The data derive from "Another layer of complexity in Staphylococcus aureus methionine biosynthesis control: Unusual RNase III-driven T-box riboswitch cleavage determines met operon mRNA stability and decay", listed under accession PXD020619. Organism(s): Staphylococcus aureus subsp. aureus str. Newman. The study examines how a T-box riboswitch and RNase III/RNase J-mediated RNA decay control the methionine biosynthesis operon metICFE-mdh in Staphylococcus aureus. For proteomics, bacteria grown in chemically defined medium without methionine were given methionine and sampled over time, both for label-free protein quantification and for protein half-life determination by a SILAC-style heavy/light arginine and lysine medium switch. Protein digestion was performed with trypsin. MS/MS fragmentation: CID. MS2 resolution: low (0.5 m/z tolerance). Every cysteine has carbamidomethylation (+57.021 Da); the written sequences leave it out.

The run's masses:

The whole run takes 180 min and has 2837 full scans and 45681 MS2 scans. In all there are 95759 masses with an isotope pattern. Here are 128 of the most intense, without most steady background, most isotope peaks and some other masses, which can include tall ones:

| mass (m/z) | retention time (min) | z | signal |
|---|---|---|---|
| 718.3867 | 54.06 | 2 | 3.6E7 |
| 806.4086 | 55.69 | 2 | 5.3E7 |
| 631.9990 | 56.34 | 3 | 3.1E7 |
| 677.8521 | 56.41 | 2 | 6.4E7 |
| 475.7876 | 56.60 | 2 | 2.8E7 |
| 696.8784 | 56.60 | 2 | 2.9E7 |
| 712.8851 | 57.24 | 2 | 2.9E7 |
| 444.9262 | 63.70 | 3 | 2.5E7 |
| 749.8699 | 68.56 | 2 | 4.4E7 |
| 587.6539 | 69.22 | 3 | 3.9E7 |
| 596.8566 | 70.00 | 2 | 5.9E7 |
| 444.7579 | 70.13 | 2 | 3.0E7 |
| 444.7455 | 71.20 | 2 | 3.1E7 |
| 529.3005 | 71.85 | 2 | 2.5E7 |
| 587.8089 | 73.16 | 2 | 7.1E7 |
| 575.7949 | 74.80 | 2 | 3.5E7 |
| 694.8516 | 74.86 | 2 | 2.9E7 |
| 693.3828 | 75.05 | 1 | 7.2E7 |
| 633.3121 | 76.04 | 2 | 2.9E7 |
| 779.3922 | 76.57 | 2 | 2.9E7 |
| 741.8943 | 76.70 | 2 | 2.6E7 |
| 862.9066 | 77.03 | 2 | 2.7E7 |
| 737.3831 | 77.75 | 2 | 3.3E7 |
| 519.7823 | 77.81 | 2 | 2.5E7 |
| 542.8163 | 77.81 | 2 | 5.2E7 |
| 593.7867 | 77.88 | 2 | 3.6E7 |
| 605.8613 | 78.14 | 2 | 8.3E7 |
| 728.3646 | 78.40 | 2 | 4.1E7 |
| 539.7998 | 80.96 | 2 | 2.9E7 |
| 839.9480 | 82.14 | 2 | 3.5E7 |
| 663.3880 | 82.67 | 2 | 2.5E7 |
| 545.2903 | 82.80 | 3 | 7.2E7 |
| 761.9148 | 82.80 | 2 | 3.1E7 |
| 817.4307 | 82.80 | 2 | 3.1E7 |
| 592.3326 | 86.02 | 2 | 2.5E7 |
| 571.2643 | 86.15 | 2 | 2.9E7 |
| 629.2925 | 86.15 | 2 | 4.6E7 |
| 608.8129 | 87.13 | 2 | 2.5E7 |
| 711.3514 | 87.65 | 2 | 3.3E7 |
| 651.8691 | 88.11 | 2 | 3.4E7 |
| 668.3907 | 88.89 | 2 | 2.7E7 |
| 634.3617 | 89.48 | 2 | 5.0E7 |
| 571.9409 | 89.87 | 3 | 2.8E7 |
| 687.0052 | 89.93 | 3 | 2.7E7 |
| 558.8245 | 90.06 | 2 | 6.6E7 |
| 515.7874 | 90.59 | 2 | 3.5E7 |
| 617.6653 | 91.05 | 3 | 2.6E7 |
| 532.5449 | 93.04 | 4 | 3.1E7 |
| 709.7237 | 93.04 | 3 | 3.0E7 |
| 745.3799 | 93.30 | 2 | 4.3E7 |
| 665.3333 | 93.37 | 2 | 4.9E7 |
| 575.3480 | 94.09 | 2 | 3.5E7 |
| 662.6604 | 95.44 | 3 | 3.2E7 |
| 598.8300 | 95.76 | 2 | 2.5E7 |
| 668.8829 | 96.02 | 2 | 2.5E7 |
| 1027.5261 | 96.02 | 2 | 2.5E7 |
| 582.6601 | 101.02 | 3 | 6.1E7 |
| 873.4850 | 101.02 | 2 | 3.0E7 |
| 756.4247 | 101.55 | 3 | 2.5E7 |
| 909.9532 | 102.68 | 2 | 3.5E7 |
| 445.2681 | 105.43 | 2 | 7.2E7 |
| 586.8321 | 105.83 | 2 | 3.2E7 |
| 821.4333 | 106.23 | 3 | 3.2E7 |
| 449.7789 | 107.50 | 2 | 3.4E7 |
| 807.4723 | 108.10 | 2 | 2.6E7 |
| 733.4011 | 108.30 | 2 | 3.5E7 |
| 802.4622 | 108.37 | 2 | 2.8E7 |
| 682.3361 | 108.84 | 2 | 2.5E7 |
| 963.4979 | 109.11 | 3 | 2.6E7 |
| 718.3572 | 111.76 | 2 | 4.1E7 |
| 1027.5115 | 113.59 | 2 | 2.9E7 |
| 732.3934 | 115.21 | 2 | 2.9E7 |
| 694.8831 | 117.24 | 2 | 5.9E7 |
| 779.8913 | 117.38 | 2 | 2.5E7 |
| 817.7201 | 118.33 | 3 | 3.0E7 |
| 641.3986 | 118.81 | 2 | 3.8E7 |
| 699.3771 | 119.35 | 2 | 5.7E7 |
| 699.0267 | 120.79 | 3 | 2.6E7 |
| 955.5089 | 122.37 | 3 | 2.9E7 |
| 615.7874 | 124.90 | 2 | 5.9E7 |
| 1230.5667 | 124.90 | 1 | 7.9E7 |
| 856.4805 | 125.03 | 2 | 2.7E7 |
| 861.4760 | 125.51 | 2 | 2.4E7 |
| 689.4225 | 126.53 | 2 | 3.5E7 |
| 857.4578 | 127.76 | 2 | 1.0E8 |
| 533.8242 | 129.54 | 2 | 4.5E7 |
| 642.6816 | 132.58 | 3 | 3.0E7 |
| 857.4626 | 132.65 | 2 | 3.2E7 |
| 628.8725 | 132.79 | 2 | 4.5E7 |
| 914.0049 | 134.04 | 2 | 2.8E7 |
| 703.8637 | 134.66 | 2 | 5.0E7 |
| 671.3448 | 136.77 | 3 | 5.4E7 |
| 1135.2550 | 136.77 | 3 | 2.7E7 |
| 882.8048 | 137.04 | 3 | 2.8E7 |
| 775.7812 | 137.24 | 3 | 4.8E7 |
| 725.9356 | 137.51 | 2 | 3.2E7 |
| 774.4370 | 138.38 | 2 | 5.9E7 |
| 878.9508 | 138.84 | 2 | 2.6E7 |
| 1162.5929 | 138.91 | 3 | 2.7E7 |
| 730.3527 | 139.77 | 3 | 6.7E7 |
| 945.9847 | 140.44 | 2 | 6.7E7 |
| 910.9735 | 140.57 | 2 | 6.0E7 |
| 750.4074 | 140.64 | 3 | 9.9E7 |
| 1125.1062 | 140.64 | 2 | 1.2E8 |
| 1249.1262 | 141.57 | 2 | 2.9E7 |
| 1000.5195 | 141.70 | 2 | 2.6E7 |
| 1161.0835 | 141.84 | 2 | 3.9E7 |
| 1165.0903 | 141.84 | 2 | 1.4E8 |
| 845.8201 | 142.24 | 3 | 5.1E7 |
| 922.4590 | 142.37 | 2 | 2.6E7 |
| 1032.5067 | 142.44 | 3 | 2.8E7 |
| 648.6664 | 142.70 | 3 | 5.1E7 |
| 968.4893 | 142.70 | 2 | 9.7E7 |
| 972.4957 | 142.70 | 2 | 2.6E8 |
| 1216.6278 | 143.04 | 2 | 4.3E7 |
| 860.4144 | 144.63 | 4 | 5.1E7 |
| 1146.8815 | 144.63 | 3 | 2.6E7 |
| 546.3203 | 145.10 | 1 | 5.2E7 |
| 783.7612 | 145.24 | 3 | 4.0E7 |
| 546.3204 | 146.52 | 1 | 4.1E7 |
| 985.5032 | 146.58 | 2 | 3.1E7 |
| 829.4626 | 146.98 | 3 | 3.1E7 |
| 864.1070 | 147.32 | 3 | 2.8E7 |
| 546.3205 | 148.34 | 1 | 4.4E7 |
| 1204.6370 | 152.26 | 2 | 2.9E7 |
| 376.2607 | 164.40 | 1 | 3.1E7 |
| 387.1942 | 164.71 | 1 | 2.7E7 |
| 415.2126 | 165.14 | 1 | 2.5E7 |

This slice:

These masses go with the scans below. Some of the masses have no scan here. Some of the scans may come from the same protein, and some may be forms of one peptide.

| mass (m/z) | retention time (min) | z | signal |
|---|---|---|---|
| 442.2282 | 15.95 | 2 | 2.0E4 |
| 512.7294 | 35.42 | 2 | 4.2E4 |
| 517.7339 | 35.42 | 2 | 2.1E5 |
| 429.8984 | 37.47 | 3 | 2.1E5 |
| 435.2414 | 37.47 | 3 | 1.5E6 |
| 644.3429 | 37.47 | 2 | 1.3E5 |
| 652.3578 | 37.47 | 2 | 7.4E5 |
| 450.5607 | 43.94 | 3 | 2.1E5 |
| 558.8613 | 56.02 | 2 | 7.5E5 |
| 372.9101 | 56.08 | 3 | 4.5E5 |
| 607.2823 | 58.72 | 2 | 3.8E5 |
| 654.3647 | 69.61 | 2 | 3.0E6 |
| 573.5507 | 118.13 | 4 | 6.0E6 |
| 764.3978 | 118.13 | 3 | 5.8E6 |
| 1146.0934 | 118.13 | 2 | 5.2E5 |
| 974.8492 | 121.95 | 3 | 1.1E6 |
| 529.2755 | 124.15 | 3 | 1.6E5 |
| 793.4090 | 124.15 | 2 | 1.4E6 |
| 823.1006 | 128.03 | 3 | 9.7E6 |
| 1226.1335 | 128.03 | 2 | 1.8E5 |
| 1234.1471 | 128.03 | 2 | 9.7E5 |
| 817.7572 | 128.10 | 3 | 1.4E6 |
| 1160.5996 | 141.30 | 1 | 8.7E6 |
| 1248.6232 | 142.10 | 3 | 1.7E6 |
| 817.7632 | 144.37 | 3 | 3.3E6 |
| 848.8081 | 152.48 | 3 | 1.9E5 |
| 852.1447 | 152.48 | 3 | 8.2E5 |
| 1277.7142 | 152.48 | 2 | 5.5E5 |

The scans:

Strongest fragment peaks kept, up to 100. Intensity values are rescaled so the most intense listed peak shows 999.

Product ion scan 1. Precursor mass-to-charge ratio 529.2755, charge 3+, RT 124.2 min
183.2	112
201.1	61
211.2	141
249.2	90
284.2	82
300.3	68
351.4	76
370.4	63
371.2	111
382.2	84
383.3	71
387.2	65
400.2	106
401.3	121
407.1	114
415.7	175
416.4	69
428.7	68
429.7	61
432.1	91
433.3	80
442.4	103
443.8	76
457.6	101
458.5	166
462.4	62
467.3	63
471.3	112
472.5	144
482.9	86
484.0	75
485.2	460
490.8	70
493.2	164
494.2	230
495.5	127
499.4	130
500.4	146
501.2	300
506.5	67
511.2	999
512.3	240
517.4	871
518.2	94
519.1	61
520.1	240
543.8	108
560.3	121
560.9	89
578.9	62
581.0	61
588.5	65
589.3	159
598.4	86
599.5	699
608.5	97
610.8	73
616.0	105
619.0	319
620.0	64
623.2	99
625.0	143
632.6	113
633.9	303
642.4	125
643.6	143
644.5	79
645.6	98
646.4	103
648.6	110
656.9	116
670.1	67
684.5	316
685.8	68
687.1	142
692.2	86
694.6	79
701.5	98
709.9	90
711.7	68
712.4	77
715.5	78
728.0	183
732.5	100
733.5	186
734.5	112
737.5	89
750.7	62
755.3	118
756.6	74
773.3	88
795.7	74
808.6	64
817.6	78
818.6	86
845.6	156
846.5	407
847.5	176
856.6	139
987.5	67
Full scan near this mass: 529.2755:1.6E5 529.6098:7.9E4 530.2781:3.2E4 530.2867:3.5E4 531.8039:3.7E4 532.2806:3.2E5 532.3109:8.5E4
Sequence: ISSEDIQTLVEWR[+10.0083] [99%]
From: Orotate phosphoribosyltransferase (pyrE, P65916)
Annotation:
- 599.5: y_4
- 485.2: b_9-H2O^2
- 684.5: y_11-H2O^2
- 494.2: b_9^2
- 500.4: y_3
- 471.3: y_7^2
- 183.2: b_2-H2O
- 371.2: y_2
- 543.8: b_10^2
- 701.5: b_12^2
- 608.5: b_11^2
- 773.3: b_7
- 712.4: y_5
- 987.5: b_9
- 387.2: b_7^2
- 201.1: b_2

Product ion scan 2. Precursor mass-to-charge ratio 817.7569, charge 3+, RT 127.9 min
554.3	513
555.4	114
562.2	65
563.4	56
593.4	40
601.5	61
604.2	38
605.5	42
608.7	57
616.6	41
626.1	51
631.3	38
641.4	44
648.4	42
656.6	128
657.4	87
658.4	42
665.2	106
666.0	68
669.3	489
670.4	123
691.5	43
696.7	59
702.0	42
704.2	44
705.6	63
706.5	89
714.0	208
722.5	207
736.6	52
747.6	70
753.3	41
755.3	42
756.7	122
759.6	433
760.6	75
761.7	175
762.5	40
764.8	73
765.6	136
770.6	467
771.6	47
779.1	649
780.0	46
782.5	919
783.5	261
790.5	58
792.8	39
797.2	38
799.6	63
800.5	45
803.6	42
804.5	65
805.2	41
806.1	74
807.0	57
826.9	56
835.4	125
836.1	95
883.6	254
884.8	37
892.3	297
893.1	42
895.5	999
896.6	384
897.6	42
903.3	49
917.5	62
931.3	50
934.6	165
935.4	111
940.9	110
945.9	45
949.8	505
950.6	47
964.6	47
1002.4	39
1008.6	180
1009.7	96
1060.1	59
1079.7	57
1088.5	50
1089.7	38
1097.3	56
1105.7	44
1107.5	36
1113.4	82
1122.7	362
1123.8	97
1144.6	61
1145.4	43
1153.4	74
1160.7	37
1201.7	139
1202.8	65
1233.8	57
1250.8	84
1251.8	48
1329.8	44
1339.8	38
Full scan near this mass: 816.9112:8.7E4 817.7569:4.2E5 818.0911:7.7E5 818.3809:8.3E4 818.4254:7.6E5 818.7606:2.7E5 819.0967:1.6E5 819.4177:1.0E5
Sequence: IKDAYDNNPGLQNLLLDPYFK [99%]
From: 6-phosphogluconate dehydrogenase, decarboxylating (gnd, P63334)
Annotation:
- 895.5: y_7
- 782.5: y_6
- 779.1: b_14^2
- 554.3: y_4
- 949.8: b_17^2
- 669.3: y_5
- 759.6: y_13^2
- 896.6: y_7 13C
- 1122.7: y_9
- 892.3: b_16^2
- 783.5: y_6 13C
- 722.5: b_13^2
- 1008.6: y_8
- 934.6: b_8
- 1201.7: b_11
- 656.6: b_12-H2O^2
- 835.4: b_15^2
- 670.4: y_5 13C
- 555.4: y_4 13C
- 935.4: b_8 13C
- 665.2: b_12^2
- 1123.8: y_9 13C
- 1009.7: y_8 13C
- 706.5: b_6
- 1250.8: y_10
- 1202.8: b_11 13C
- 1088.5: b_10
- 1251.8: y_10 13C
- 1089.7: b_10 13C

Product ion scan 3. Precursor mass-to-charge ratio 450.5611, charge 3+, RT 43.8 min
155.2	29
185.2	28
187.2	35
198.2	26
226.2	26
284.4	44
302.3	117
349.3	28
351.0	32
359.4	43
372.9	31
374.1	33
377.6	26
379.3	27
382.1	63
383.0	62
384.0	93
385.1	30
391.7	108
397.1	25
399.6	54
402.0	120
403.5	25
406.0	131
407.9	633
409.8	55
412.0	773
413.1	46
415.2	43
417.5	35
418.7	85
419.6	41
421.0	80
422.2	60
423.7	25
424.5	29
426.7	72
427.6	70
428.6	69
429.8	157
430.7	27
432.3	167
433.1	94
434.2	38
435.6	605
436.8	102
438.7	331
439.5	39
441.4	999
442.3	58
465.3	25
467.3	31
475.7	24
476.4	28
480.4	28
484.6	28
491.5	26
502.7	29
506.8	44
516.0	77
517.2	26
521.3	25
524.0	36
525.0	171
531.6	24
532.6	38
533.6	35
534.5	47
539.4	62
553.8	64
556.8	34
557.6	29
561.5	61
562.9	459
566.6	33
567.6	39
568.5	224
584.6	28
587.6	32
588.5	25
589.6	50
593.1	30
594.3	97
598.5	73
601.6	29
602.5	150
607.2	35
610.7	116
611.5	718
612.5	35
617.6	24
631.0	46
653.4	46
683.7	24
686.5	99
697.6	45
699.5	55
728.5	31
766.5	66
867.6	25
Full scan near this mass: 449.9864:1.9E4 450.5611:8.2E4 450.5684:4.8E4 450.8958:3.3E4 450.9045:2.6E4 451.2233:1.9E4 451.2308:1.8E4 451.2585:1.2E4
Sequence: no reliable match

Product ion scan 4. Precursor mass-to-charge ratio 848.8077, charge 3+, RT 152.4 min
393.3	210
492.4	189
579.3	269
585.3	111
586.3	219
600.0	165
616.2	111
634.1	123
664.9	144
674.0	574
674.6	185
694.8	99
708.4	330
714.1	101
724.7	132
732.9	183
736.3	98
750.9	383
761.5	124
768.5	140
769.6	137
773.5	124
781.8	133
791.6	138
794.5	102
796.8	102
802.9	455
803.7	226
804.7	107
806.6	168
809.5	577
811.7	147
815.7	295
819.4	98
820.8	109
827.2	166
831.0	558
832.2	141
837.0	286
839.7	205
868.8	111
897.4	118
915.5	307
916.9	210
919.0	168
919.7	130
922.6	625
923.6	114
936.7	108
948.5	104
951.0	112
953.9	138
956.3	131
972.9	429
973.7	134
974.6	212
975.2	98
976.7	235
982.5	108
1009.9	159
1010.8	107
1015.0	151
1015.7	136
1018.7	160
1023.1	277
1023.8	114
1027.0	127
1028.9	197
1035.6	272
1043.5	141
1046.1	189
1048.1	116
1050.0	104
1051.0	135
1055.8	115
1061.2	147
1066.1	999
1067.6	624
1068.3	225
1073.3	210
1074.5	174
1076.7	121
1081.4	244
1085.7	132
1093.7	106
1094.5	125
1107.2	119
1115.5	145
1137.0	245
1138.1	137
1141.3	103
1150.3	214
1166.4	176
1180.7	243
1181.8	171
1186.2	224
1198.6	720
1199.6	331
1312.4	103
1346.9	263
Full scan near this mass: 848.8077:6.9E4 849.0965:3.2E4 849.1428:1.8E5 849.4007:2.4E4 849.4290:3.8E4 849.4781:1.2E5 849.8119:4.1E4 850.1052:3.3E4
Sequence: WTSINALELGIPLTIITESVFAR [99%]
From: 6-phosphogluconate dehydrogenase, decarboxylating (gnd, P63334)
Annotation:
- 1198.6: b_11
- 922.6: y_8
- 1067.6: b_10-H2O or b_20-H2O^2
- 809.5: y_7
- 674.0: y_12^2
- 802.9: b_15-H2O^2
- 1199.6: b_11 13C
- 708.4: y_6
- 915.5: b_8
- 815.7: y_15^2
- 1035.6: y_9
- 579.3: y_5
- 1346.9: y_12
- 1150.3: b_21^2
- 393.3: y_3
- 492.4: y_4
- 600.0: b_11^2
- 768.5: b_7-H2O
- 1085.7: b_10 or y_20^2
- 1076.7: b_20^2 or y_20-H2O^2
- 923.6: y_8 13C
- 585.3: b_5-NH3
- 868.8: b_16^2
- 936.7: y_17^2

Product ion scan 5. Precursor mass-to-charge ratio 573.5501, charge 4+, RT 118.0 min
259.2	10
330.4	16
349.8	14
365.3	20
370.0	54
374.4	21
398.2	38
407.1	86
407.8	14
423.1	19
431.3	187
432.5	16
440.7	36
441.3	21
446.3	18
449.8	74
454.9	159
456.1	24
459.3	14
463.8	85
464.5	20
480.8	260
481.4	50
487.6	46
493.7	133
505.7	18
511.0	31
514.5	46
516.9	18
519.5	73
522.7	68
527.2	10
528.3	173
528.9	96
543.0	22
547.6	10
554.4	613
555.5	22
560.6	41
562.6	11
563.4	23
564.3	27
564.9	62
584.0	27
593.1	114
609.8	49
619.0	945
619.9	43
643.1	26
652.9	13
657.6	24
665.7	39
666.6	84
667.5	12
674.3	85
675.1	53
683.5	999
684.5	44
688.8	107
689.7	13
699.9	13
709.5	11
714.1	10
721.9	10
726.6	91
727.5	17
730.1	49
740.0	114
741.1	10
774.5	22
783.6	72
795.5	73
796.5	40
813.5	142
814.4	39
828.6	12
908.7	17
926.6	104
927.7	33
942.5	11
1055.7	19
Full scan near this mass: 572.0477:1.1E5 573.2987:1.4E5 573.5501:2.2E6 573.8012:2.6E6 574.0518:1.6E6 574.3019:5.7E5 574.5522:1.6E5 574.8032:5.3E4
Sequence: NIHPTYSLEEFVNSLEK[+8.0142]PR[+10.0083] [99%]
From: 6-phosphogluconate dehydrogenase, decarboxylating (gnd, P63334)
Annotation:
- 683.5: y_11^2
- 619.0: y_10^2
- 554.4: y_9^2
- 480.8: y_8^2
- 431.3: y_7^2
- 528.3: b_9^2
- 813.5: b_7
- 493.7: y_12^3
- 593.1: b_10^2
- 740.0: y_12^2
- 688.8: y_17^3
- 926.6: b_8
- 726.6: b_6 or y_18^3
- 407.1: b_7^2 or y_10-H2O^3
- 674.3: y_11-H2O^2
- 463.8: b_8^2
- 666.6: b_11^2
- 795.5: b_7-H2O
- 783.6: y_13^2
- 796.5: b_7-H2O 13C
- 814.4: b_7 13C
- 927.7: b_8 13C
- 563.4: b_5
- 365.3: b_3

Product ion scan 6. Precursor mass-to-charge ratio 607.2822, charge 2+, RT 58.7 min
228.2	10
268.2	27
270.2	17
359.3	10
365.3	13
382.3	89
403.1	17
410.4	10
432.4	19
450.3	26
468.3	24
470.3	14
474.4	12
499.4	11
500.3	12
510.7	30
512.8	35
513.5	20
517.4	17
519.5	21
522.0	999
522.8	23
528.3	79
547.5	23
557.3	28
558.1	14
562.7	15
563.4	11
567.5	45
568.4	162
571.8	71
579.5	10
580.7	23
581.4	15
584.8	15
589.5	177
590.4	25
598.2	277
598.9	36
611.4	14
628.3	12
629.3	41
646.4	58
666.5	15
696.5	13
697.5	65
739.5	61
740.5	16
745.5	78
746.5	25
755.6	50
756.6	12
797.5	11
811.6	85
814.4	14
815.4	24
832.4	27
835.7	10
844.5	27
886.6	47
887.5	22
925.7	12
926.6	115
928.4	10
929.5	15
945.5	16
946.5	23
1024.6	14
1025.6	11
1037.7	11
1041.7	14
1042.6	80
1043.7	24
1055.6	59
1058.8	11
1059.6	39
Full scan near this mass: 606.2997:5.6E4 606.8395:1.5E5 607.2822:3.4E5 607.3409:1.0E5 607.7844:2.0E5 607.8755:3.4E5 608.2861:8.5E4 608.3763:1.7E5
Sequence: ASEDNEWNLK[+8.0142] [99%]
From: 6-phosphogluconate dehydrogenase, decarboxylating (gnd, P63334)
Annotation:
- 598.2: p-H2O^2
- 568.4: y_4
- 926.6: y_7
- 382.3: y_3
- 811.6: y_6
- 1042.6: b_9-NH3
- 697.5: y_5
- 1055.6: y_8
- 646.4: b_6
- 629.3: b_6-NH3
- 1059.6: b_9
- 268.2: y_2
- 832.4: b_7
- 1043.7: b_9-NH3 13C
- 815.4: b_7-NH3
- 946.5: b_8

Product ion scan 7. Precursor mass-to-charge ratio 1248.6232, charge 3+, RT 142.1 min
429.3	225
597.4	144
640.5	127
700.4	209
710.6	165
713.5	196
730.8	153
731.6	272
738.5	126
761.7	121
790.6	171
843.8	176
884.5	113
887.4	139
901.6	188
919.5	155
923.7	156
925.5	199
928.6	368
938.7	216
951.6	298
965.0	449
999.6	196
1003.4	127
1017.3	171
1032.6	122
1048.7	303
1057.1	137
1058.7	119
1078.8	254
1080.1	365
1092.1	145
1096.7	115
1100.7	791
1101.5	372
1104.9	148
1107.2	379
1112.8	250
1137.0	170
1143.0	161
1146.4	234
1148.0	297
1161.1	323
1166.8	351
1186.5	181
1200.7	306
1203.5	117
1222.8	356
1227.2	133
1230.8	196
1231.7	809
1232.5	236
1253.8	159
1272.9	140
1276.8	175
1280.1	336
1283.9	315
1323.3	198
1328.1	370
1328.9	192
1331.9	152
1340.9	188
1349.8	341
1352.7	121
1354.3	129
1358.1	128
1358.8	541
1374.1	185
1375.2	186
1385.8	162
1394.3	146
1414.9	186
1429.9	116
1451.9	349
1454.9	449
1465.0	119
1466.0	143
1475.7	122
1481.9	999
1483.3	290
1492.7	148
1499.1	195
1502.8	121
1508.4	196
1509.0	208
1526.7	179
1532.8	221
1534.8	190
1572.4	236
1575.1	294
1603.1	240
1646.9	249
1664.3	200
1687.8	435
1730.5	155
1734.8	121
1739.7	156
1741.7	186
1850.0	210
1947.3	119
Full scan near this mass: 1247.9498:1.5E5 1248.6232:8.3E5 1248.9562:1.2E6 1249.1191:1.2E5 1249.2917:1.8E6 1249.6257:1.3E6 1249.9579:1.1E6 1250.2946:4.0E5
Sequence: ALAQSAINFIGMGVSGGEIGALTGPSLMPGGQEEAYNK[+8.0142] [50%]
From: 6-phosphogluconate dehydrogenase, decarboxylating (gnd, P63334), if the peptide is right
Annotation:
- 1231.7: y_11
- 1100.7: y_10
- 1101.5: y_10 13C
- 928.6: b_20-H2O^2 or y_8-H2O
- 1080.1: b_23^2
- 1200.7: b_26^2
- 1575.1: b_17
- 1414.9: y_29^2
- 1186.5: y_24^2
- 1143.0: y_23^2
- 1492.7: b_32^2
- 1358.1: y_28^2
- 1003.4: y_9
- 761.7: y_6

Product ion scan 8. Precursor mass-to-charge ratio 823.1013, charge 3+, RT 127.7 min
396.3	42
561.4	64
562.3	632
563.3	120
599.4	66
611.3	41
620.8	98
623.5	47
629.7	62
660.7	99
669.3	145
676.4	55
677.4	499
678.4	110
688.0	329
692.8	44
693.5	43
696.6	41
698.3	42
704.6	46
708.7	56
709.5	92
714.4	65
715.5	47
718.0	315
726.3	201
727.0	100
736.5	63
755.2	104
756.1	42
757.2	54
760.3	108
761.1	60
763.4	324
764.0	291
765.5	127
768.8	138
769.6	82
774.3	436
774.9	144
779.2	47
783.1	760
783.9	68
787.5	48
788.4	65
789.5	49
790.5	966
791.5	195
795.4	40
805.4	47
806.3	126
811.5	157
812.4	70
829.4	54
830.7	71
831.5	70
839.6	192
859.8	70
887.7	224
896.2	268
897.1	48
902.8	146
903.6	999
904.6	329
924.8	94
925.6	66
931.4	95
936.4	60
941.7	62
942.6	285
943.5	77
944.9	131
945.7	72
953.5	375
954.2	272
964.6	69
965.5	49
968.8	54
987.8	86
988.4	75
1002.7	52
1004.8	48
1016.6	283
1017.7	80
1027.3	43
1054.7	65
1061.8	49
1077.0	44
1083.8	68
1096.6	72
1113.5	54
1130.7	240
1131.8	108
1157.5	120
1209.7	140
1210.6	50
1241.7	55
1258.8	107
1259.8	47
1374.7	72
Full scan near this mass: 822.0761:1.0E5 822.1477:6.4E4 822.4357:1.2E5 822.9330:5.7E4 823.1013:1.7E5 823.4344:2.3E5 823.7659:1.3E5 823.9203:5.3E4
Sequence: IK[+8.0142]DAYDNNPGLQNLLLDPYFK[+8.0142] [99%]
From: 6-phosphogluconate dehydrogenase, decarboxylating (gnd, P63334)
Annotation:
- 903.6: y_7
- 790.5: y_6
- 783.1: b_14^2
- 562.3: y_4
- 677.4: y_5
- 953.5: b_17^2
- 904.6: y_7 13C
- 763.4: y_13^2
- 942.6: b_8
- 1016.6: y_8
- 896.2: b_16^2
- 1130.7: y_9
- 791.5: y_6 13C
- 839.6: b_15^2
- 811.5: y_14-H2O^2 or b_7-NH3
- 669.3: b_12^2
- 1209.7: b_11
- 1157.5: b_20^2
- 563.3: y_4 13C
- 678.4: y_5 13C
- 1131.8: y_9 13C
- 1258.8: y_10
- 1017.7: y_8 13C
- 943.5: b_8 13C
- 1096.6: b_10
- 599.4: b_5
- 714.4: b_6
- 1210.6: b_11 13C
- 1259.8: y_10 13C

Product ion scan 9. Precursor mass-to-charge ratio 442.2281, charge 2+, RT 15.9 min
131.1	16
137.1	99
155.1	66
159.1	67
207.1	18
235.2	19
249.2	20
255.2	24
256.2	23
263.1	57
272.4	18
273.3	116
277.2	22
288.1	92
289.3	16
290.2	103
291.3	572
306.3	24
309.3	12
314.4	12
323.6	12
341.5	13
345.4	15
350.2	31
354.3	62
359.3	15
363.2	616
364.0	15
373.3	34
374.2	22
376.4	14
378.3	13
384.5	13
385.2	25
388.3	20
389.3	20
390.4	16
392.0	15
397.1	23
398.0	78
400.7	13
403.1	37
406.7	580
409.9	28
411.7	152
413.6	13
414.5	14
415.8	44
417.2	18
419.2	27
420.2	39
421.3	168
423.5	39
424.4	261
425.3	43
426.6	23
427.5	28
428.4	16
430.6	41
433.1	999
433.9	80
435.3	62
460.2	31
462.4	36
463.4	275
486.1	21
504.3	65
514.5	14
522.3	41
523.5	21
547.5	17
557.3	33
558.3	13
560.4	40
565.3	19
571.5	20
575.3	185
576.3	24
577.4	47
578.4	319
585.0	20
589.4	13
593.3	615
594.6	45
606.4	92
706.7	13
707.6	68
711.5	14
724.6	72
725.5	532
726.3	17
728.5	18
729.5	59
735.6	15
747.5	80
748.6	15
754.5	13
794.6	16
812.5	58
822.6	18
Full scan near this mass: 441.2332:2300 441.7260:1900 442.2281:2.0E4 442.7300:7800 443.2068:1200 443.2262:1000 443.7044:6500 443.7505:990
Sequence: ASFDGDK[+8.0142]K[+8.0142] [99%]
From: 6-phosphogluconate dehydrogenase, decarboxylating (gnd, P63334)
Annotation:
- 433.1: p-H2O^2
- 363.2: y_6^2
- 593.3: b_6
- 406.7: y_7^2
- 291.3: y_2
- 725.5: y_6
- 578.4: y_5
- 463.4: y_4
- 575.3: b_6-H2O
- 421.3: b_4
- 273.3: y_2-H2O
- 288.1: b_3-H2O
- 159.1: b_2
- 729.5: b_7
- 812.5: y_7
- 560.4: y_5-H2O
- 460.2: b_5-H2O
- 306.3: b_3
- 576.3: b_6-H2O 13C
- 389.3: y_3-NH3
- 726.3: y_6 13C

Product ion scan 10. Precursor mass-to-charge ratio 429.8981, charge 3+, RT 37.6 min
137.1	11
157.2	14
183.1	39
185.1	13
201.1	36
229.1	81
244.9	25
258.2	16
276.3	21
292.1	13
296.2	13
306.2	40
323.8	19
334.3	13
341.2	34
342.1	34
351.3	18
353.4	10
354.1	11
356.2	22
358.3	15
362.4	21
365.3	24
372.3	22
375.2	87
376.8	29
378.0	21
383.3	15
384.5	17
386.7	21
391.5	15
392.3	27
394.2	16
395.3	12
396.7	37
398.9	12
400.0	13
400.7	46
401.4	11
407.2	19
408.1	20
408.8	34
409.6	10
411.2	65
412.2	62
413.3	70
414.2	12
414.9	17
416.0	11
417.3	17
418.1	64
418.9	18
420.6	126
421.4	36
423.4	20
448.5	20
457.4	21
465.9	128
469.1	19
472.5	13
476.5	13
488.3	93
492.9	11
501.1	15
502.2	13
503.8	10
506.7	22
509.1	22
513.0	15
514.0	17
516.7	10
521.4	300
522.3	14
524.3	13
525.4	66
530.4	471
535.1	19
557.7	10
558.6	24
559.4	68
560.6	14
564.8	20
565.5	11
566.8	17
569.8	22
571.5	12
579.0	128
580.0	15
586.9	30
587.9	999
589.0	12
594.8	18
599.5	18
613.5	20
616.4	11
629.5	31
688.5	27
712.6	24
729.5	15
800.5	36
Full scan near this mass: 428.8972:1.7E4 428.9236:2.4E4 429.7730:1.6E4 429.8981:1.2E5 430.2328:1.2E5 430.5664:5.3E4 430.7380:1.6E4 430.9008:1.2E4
Sequence: LDENKEALVEK [99%]
From: 6-phosphogluconate dehydrogenase, decarboxylating (gnd, P63334)
Annotation:
- 587.9: y_10^2
- 530.4: y_9^2
- 521.4: y_9-H2O^2
- 579.0: y_10-H2O^2
- 465.9: y_8^2
- 488.3: y_4
- 375.2: y_3
- 229.1: b_2
- 559.4: y_5
- 201.1: a_2
- 800.5: b_7
- 408.8: y_7^2
- 688.5: y_6
- 365.3: b_6^2
- 276.3: y_2
- 560.6: y_5 13C

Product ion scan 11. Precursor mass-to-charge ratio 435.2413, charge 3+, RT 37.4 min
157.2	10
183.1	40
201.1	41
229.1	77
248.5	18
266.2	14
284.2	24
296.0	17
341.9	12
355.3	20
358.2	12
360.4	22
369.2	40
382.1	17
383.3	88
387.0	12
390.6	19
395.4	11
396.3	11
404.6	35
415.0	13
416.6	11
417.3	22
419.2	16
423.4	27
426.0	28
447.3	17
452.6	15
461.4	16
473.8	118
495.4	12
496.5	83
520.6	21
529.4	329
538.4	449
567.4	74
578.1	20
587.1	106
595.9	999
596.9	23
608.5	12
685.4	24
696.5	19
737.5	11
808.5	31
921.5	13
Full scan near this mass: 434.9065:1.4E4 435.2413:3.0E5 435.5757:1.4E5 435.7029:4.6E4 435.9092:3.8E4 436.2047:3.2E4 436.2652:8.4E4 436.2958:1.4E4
Against scan 10, the neutral mass is about 16.03 Da heavier. The peaks in common include that scan's b_2. Shifted by that mass, divided by the ion's charge: that scan's y_8^2 to 473.8, y_9^2 to 538.4, y_10^2 to 595.9.
Sequence: LDENK[+8.0142]EALVEK[+8.0142] [99%]
From: 6-phosphogluconate dehydrogenase, decarboxylating (gnd, P63334)
Annotation:
- 595.9: y_10^2
- 538.4: y_9^2
- 529.4: y_9-H2O^2
- 473.8: y_8^2
- 587.1: y_10-H2O^2
- 383.3: y_3
- 496.5: y_4
- 229.1: b_2
- 567.4: y_5
- 201.1: a_2
- 369.2: b_6^2
- 404.6: b_7^2
- 808.5: b_7
- 360.4: b_6-H2O^2
- 696.5: y_6
- 921.5: b_8

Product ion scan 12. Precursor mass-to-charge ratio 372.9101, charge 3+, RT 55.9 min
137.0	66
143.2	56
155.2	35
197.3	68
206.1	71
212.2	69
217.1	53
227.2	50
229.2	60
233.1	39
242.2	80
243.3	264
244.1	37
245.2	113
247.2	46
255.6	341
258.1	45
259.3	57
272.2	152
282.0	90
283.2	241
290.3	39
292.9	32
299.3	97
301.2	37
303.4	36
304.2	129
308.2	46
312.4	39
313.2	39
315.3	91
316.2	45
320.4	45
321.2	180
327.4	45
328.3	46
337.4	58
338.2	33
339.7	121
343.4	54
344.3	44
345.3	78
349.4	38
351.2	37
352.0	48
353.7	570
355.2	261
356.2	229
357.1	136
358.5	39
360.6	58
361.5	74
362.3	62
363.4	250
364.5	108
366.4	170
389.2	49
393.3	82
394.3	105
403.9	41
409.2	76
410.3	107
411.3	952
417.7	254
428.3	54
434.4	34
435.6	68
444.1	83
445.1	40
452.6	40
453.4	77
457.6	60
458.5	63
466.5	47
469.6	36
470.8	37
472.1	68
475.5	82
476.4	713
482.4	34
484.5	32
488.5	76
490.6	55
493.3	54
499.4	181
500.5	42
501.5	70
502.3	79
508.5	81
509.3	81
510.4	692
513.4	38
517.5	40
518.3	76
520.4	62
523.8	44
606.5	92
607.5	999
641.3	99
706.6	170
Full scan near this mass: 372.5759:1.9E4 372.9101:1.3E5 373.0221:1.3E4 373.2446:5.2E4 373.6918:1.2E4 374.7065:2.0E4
Sequence: K[+8.0142]ILLMVQAGK[+8.0142] [99%]
From: 6-phosphogluconate dehydrogenase, decarboxylating (gnd, P63334)
Annotation:
- 607.5: b_5
- 411.3: y_4
- 476.4: b_4
- 510.4: y_5
- 353.7: b_6^2
- 255.6: y_5^2
- 417.7: b_7^2
- 363.4: b_3
- 283.2: y_3
- 321.2: y_6^2
- 706.6: b_6
- 304.2: b_5^2
- 394.3: y_4-NH3
- 641.3: y_6
- 393.3: y_4-H2O
- 212.2: y_2
- 155.2: y_1

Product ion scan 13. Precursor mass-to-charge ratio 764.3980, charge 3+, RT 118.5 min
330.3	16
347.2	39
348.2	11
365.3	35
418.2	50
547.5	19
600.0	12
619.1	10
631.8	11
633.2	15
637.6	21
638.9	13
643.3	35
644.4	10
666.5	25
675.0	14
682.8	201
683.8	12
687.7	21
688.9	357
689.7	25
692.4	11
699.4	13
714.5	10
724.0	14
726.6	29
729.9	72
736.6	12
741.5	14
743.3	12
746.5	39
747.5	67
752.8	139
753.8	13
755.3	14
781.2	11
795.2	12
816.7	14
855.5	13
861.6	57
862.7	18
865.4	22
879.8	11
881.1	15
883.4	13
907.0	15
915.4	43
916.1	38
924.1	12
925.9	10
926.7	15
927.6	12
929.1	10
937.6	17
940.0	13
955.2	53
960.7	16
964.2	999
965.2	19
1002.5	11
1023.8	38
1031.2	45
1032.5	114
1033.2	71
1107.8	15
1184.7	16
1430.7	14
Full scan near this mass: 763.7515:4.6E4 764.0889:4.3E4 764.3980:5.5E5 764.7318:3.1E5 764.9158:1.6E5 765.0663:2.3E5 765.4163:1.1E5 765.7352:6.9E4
Same neutral mass as scan 5, at another charge and at about the same time. Recurring here: that scan's b_3, b_11^2 and y_17^3.
Sequence: NIHPTYSLEEFVNSLEK[+8.0142]PR[+10.0083] [99%]
From: 6-phosphogluconate dehydrogenase, decarboxylating (gnd, P63334)
Annotation:
- 964.2: y_16^2
- 688.9: y_17^3
- 1032.5: y_17^2
- 747.5: y_6
- 861.6: y_7
- 955.2: y_16-H2O^2
- 418.2: y_3
- 915.4: y_15^2
- 347.2: b_3-H2O
- 1023.8: y_17-H2O^2
- 365.3: b_3
- 666.5: b_11^2
- 865.4: y_14^2
- 862.7: y_7 13C

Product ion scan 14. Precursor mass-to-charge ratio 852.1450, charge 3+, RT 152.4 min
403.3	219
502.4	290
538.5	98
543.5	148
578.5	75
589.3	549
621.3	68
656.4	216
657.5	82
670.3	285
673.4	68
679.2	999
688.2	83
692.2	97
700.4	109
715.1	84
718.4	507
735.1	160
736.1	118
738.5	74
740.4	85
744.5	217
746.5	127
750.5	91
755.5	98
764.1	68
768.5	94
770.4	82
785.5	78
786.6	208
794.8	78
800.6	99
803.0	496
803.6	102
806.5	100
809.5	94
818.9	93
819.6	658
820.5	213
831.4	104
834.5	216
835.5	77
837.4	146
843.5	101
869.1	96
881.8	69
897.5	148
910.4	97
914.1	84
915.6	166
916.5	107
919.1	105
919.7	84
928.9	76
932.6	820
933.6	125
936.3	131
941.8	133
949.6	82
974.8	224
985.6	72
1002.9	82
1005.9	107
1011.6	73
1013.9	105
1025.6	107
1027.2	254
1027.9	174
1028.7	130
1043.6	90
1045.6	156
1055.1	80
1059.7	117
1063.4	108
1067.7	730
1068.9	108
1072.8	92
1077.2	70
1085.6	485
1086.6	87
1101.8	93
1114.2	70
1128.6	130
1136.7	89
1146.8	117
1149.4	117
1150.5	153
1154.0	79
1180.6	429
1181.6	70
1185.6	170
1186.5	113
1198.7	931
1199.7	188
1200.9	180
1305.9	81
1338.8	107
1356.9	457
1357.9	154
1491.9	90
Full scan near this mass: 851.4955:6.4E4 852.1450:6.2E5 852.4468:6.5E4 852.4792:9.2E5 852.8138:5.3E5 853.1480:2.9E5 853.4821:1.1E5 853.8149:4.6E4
Relative to scan 4, this peptide measures about 10.01 Da heavier. The peaks in common include that scan's b_11 and b_21^2. Moved by the same mass: that scan's y_3 to 403.3, y_4 to 502.4, y_5 to 589.3, y_6 to 718.4, y_7 to 819.6.
Sequence: WTSINALELGIPLTIITESVFAR[+10.0083] [99%]
From: 6-phosphogluconate dehydrogenase, decarboxylating (gnd, P63334)
Annotation:
- 679.2: y_12^2
- 1198.7: b_11
- 932.6: y_8
- 1067.7: b_20-H2O^2 or b_10-H2O
- 819.6: y_7
- 589.3: y_5
- 718.4: y_6
- 803.0: b_15-H2O^2
- 1085.6: b_10
- 1356.9: y_12
- 502.4: y_4
- 1027.2: b_19^2
- 403.3: y_3
- 656.4: b_6-NH3
- 786.6: b_7
- 1199.7: b_11 13C
- 915.6: b_8 or y_8-NH3
- 1045.6: y_9
- 1357.9: y_12 13C
- 1150.5: b_21^2
- 897.5: b_8-H2O
- 941.8: y_17^2
- 1028.7: b_9
- 933.6: y_8 13C
- 1146.8: y_10
- 700.4: y_6-H2O
- 919.1: b_17^2
- 768.5: b_7-H2O
- 1086.6: b_10 13C
- 657.5: b_6-NH3 13C
- 1011.6: b_9-NH3
- 621.3: y_11-H2O^2
- 764.1: y_14^2
- 673.4: b_6

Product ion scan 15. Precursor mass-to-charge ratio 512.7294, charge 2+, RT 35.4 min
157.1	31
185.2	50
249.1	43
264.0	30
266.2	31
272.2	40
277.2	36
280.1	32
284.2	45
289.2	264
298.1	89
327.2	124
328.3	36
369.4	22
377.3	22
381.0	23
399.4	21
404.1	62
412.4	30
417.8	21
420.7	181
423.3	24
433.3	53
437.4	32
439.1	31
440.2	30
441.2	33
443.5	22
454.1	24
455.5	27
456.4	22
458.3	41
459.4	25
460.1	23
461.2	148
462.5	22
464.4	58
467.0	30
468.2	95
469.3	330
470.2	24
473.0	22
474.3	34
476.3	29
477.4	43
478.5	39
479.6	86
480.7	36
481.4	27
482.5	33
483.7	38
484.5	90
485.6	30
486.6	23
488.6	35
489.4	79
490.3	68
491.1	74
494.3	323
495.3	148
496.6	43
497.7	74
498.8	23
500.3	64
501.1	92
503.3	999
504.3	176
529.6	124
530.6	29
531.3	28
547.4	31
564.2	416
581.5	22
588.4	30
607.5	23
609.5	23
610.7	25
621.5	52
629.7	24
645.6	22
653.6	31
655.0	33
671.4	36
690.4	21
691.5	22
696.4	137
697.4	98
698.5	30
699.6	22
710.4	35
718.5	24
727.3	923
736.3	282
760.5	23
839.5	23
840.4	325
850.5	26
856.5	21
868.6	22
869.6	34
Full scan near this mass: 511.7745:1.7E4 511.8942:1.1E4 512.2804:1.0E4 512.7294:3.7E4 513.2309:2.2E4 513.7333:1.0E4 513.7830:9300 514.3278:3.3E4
Sequence: SPIYCDNR [99%]
From: Orotate phosphoribosyltransferase (pyrE, P65916)
Annotation:
- 503.3: p-H2O^2
- 727.3: y_5
- 564.2: y_4
- 469.3: y_7^2
- 840.4: y_6
- 736.3: b_6
- 289.2: y_2
- 420.7: y_6^2
- 461.2: b_4
- 298.1: b_3
- 404.1: y_3
- 185.2: b_2
- 280.1: b_3-H2O

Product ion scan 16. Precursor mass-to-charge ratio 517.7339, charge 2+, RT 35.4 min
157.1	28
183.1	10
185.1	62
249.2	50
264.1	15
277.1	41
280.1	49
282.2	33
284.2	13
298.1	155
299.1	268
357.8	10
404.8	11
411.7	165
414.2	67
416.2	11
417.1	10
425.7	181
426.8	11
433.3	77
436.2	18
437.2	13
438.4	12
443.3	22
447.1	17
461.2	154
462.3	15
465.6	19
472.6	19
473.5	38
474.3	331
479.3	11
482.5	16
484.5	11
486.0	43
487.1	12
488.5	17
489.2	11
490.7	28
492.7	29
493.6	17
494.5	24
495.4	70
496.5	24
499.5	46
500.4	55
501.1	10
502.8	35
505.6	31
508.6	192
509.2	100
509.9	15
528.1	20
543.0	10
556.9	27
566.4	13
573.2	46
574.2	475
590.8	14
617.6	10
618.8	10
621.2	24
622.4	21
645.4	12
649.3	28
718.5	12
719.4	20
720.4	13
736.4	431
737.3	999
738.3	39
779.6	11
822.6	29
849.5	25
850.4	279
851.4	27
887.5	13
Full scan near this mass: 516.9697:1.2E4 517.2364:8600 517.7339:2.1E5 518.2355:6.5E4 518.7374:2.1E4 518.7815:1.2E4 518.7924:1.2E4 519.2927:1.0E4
Relative to scan 15, the neutral mass is about 10.01 Da heavier. The peaks in common include scan 15's b_3, b_4 and b_6. Moved by the same mass: that scan's y_2 to 299.1, y_3 to 414.2, y_4 to 574.2, y_5 to 737.3, y_6 to 850.4.
Sequence: SPIYCDNR[+10.0083] [99%]
From: Orotate phosphoribosyltransferase (pyrE, P65916)
Annotation:
- 737.3: y_5
- 574.2: y_4
- 736.4: b_6
- 474.3: y_7^2
- 850.4: y_6
- 299.1: y_2
- 508.6: p-H2O^2
- 425.7: y_6^2
- 298.1: b_3
- 461.2: b_4
- 433.3: a_4
- 414.2: y_3
- 280.1: b_3-H2O
- 738.3: y_5 13C
- 282.2: y_2-NH3
- 157.1: a_2
- 851.4: y_6 13C
- 621.2: b_5
- 443.3: b_4-H2O
- 462.3: b_4 13C

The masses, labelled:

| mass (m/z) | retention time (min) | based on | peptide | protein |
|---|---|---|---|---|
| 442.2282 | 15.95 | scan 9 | ASFDGDK[+8.0142]K[+8.0142] | gnd |
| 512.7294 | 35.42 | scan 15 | SPIYCDNR | pyrE |
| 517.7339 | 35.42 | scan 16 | SPIYCDNR[+10.0083] | pyrE |
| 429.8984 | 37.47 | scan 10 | LDENKEALVEK | gnd |
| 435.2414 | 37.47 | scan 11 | LDENK[+8.0142]EALVEK[+8.0142] | gnd |
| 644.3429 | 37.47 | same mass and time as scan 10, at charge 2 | LDENKEALVEK | gnd |
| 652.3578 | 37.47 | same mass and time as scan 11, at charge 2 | LDENK[+8.0142]EALVEK[+8.0142] | gnd |
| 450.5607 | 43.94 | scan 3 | unassigned | - |
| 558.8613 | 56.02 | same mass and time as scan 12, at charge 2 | K[+8.0142]ILLMVQAGK[+8.0142] | gnd |
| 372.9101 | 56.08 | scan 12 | K[+8.0142]ILLMVQAGK[+8.0142] | gnd |
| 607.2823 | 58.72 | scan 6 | ASEDNEWNLK[+8.0142] | gnd |
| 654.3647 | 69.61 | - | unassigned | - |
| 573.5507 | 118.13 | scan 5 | NIHPTYSLEEFVNSLEK[+8.0142]PR[+10.0083] | gnd |
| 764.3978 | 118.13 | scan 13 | NIHPTYSLEEFVNSLEK[+8.0142]PR[+10.0083] | gnd |
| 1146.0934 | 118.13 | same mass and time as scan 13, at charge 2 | NIHPTYSLEEFVNSLEK[+8.0142]PR[+10.0083] | gnd |
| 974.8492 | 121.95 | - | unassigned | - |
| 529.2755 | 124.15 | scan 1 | ISSEDIQTLVEWR[+10.0083] | pyrE |
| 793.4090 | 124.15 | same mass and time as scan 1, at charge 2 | ISSEDIQTLVEWR[+10.0083] | pyrE |
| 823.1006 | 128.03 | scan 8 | IK[+8.0142]DAYDNNPGLQNLLLDPYFK[+8.0142] | gnd |
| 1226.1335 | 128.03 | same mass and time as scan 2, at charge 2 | IKDAYDNNPGLQNLLLDPYFK | gnd |
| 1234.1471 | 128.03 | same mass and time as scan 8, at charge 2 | IK[+8.0142]DAYDNNPGLQNLLLDPYFK[+8.0142] | gnd |
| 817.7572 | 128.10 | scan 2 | IKDAYDNNPGLQNLLLDPYFK | gnd |
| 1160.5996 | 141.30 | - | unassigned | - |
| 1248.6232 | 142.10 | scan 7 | ALAQSAINFIGMGVSGGEIGALTGPSLMPGGQEEAYNK[+8.0142] (only a guess) | gnd, if the peptide is right |
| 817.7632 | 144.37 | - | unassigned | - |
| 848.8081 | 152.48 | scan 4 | WTSINALELGIPLTIITESVFAR | gnd |
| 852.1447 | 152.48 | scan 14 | WTSINALELGIPLTIITESVFAR[+10.0083] | gnd |
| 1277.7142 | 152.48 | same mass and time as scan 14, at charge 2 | WTSINALELGIPLTIITESVFAR[+10.0083] | gnd |

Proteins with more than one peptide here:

- Scans 1, 15 and 16: 2 peptides of Orotate phosphoribosyltransferase (pyrE, P65916). These scans cover residues 31-38 and 187-199 of its 203 residues.
- Scans 2, 4, 5, 6, 8, 9, 10, 11, 12, 13 and 14: 7 peptides of 6-phosphogluconate dehydrogenase, decarboxylating (gnd, P63334). These scans cover residues 49-77, 241-251, 264-286, 307-314, 342-351 and 373-393 of its 468 residues. Scan 7 may belong here too.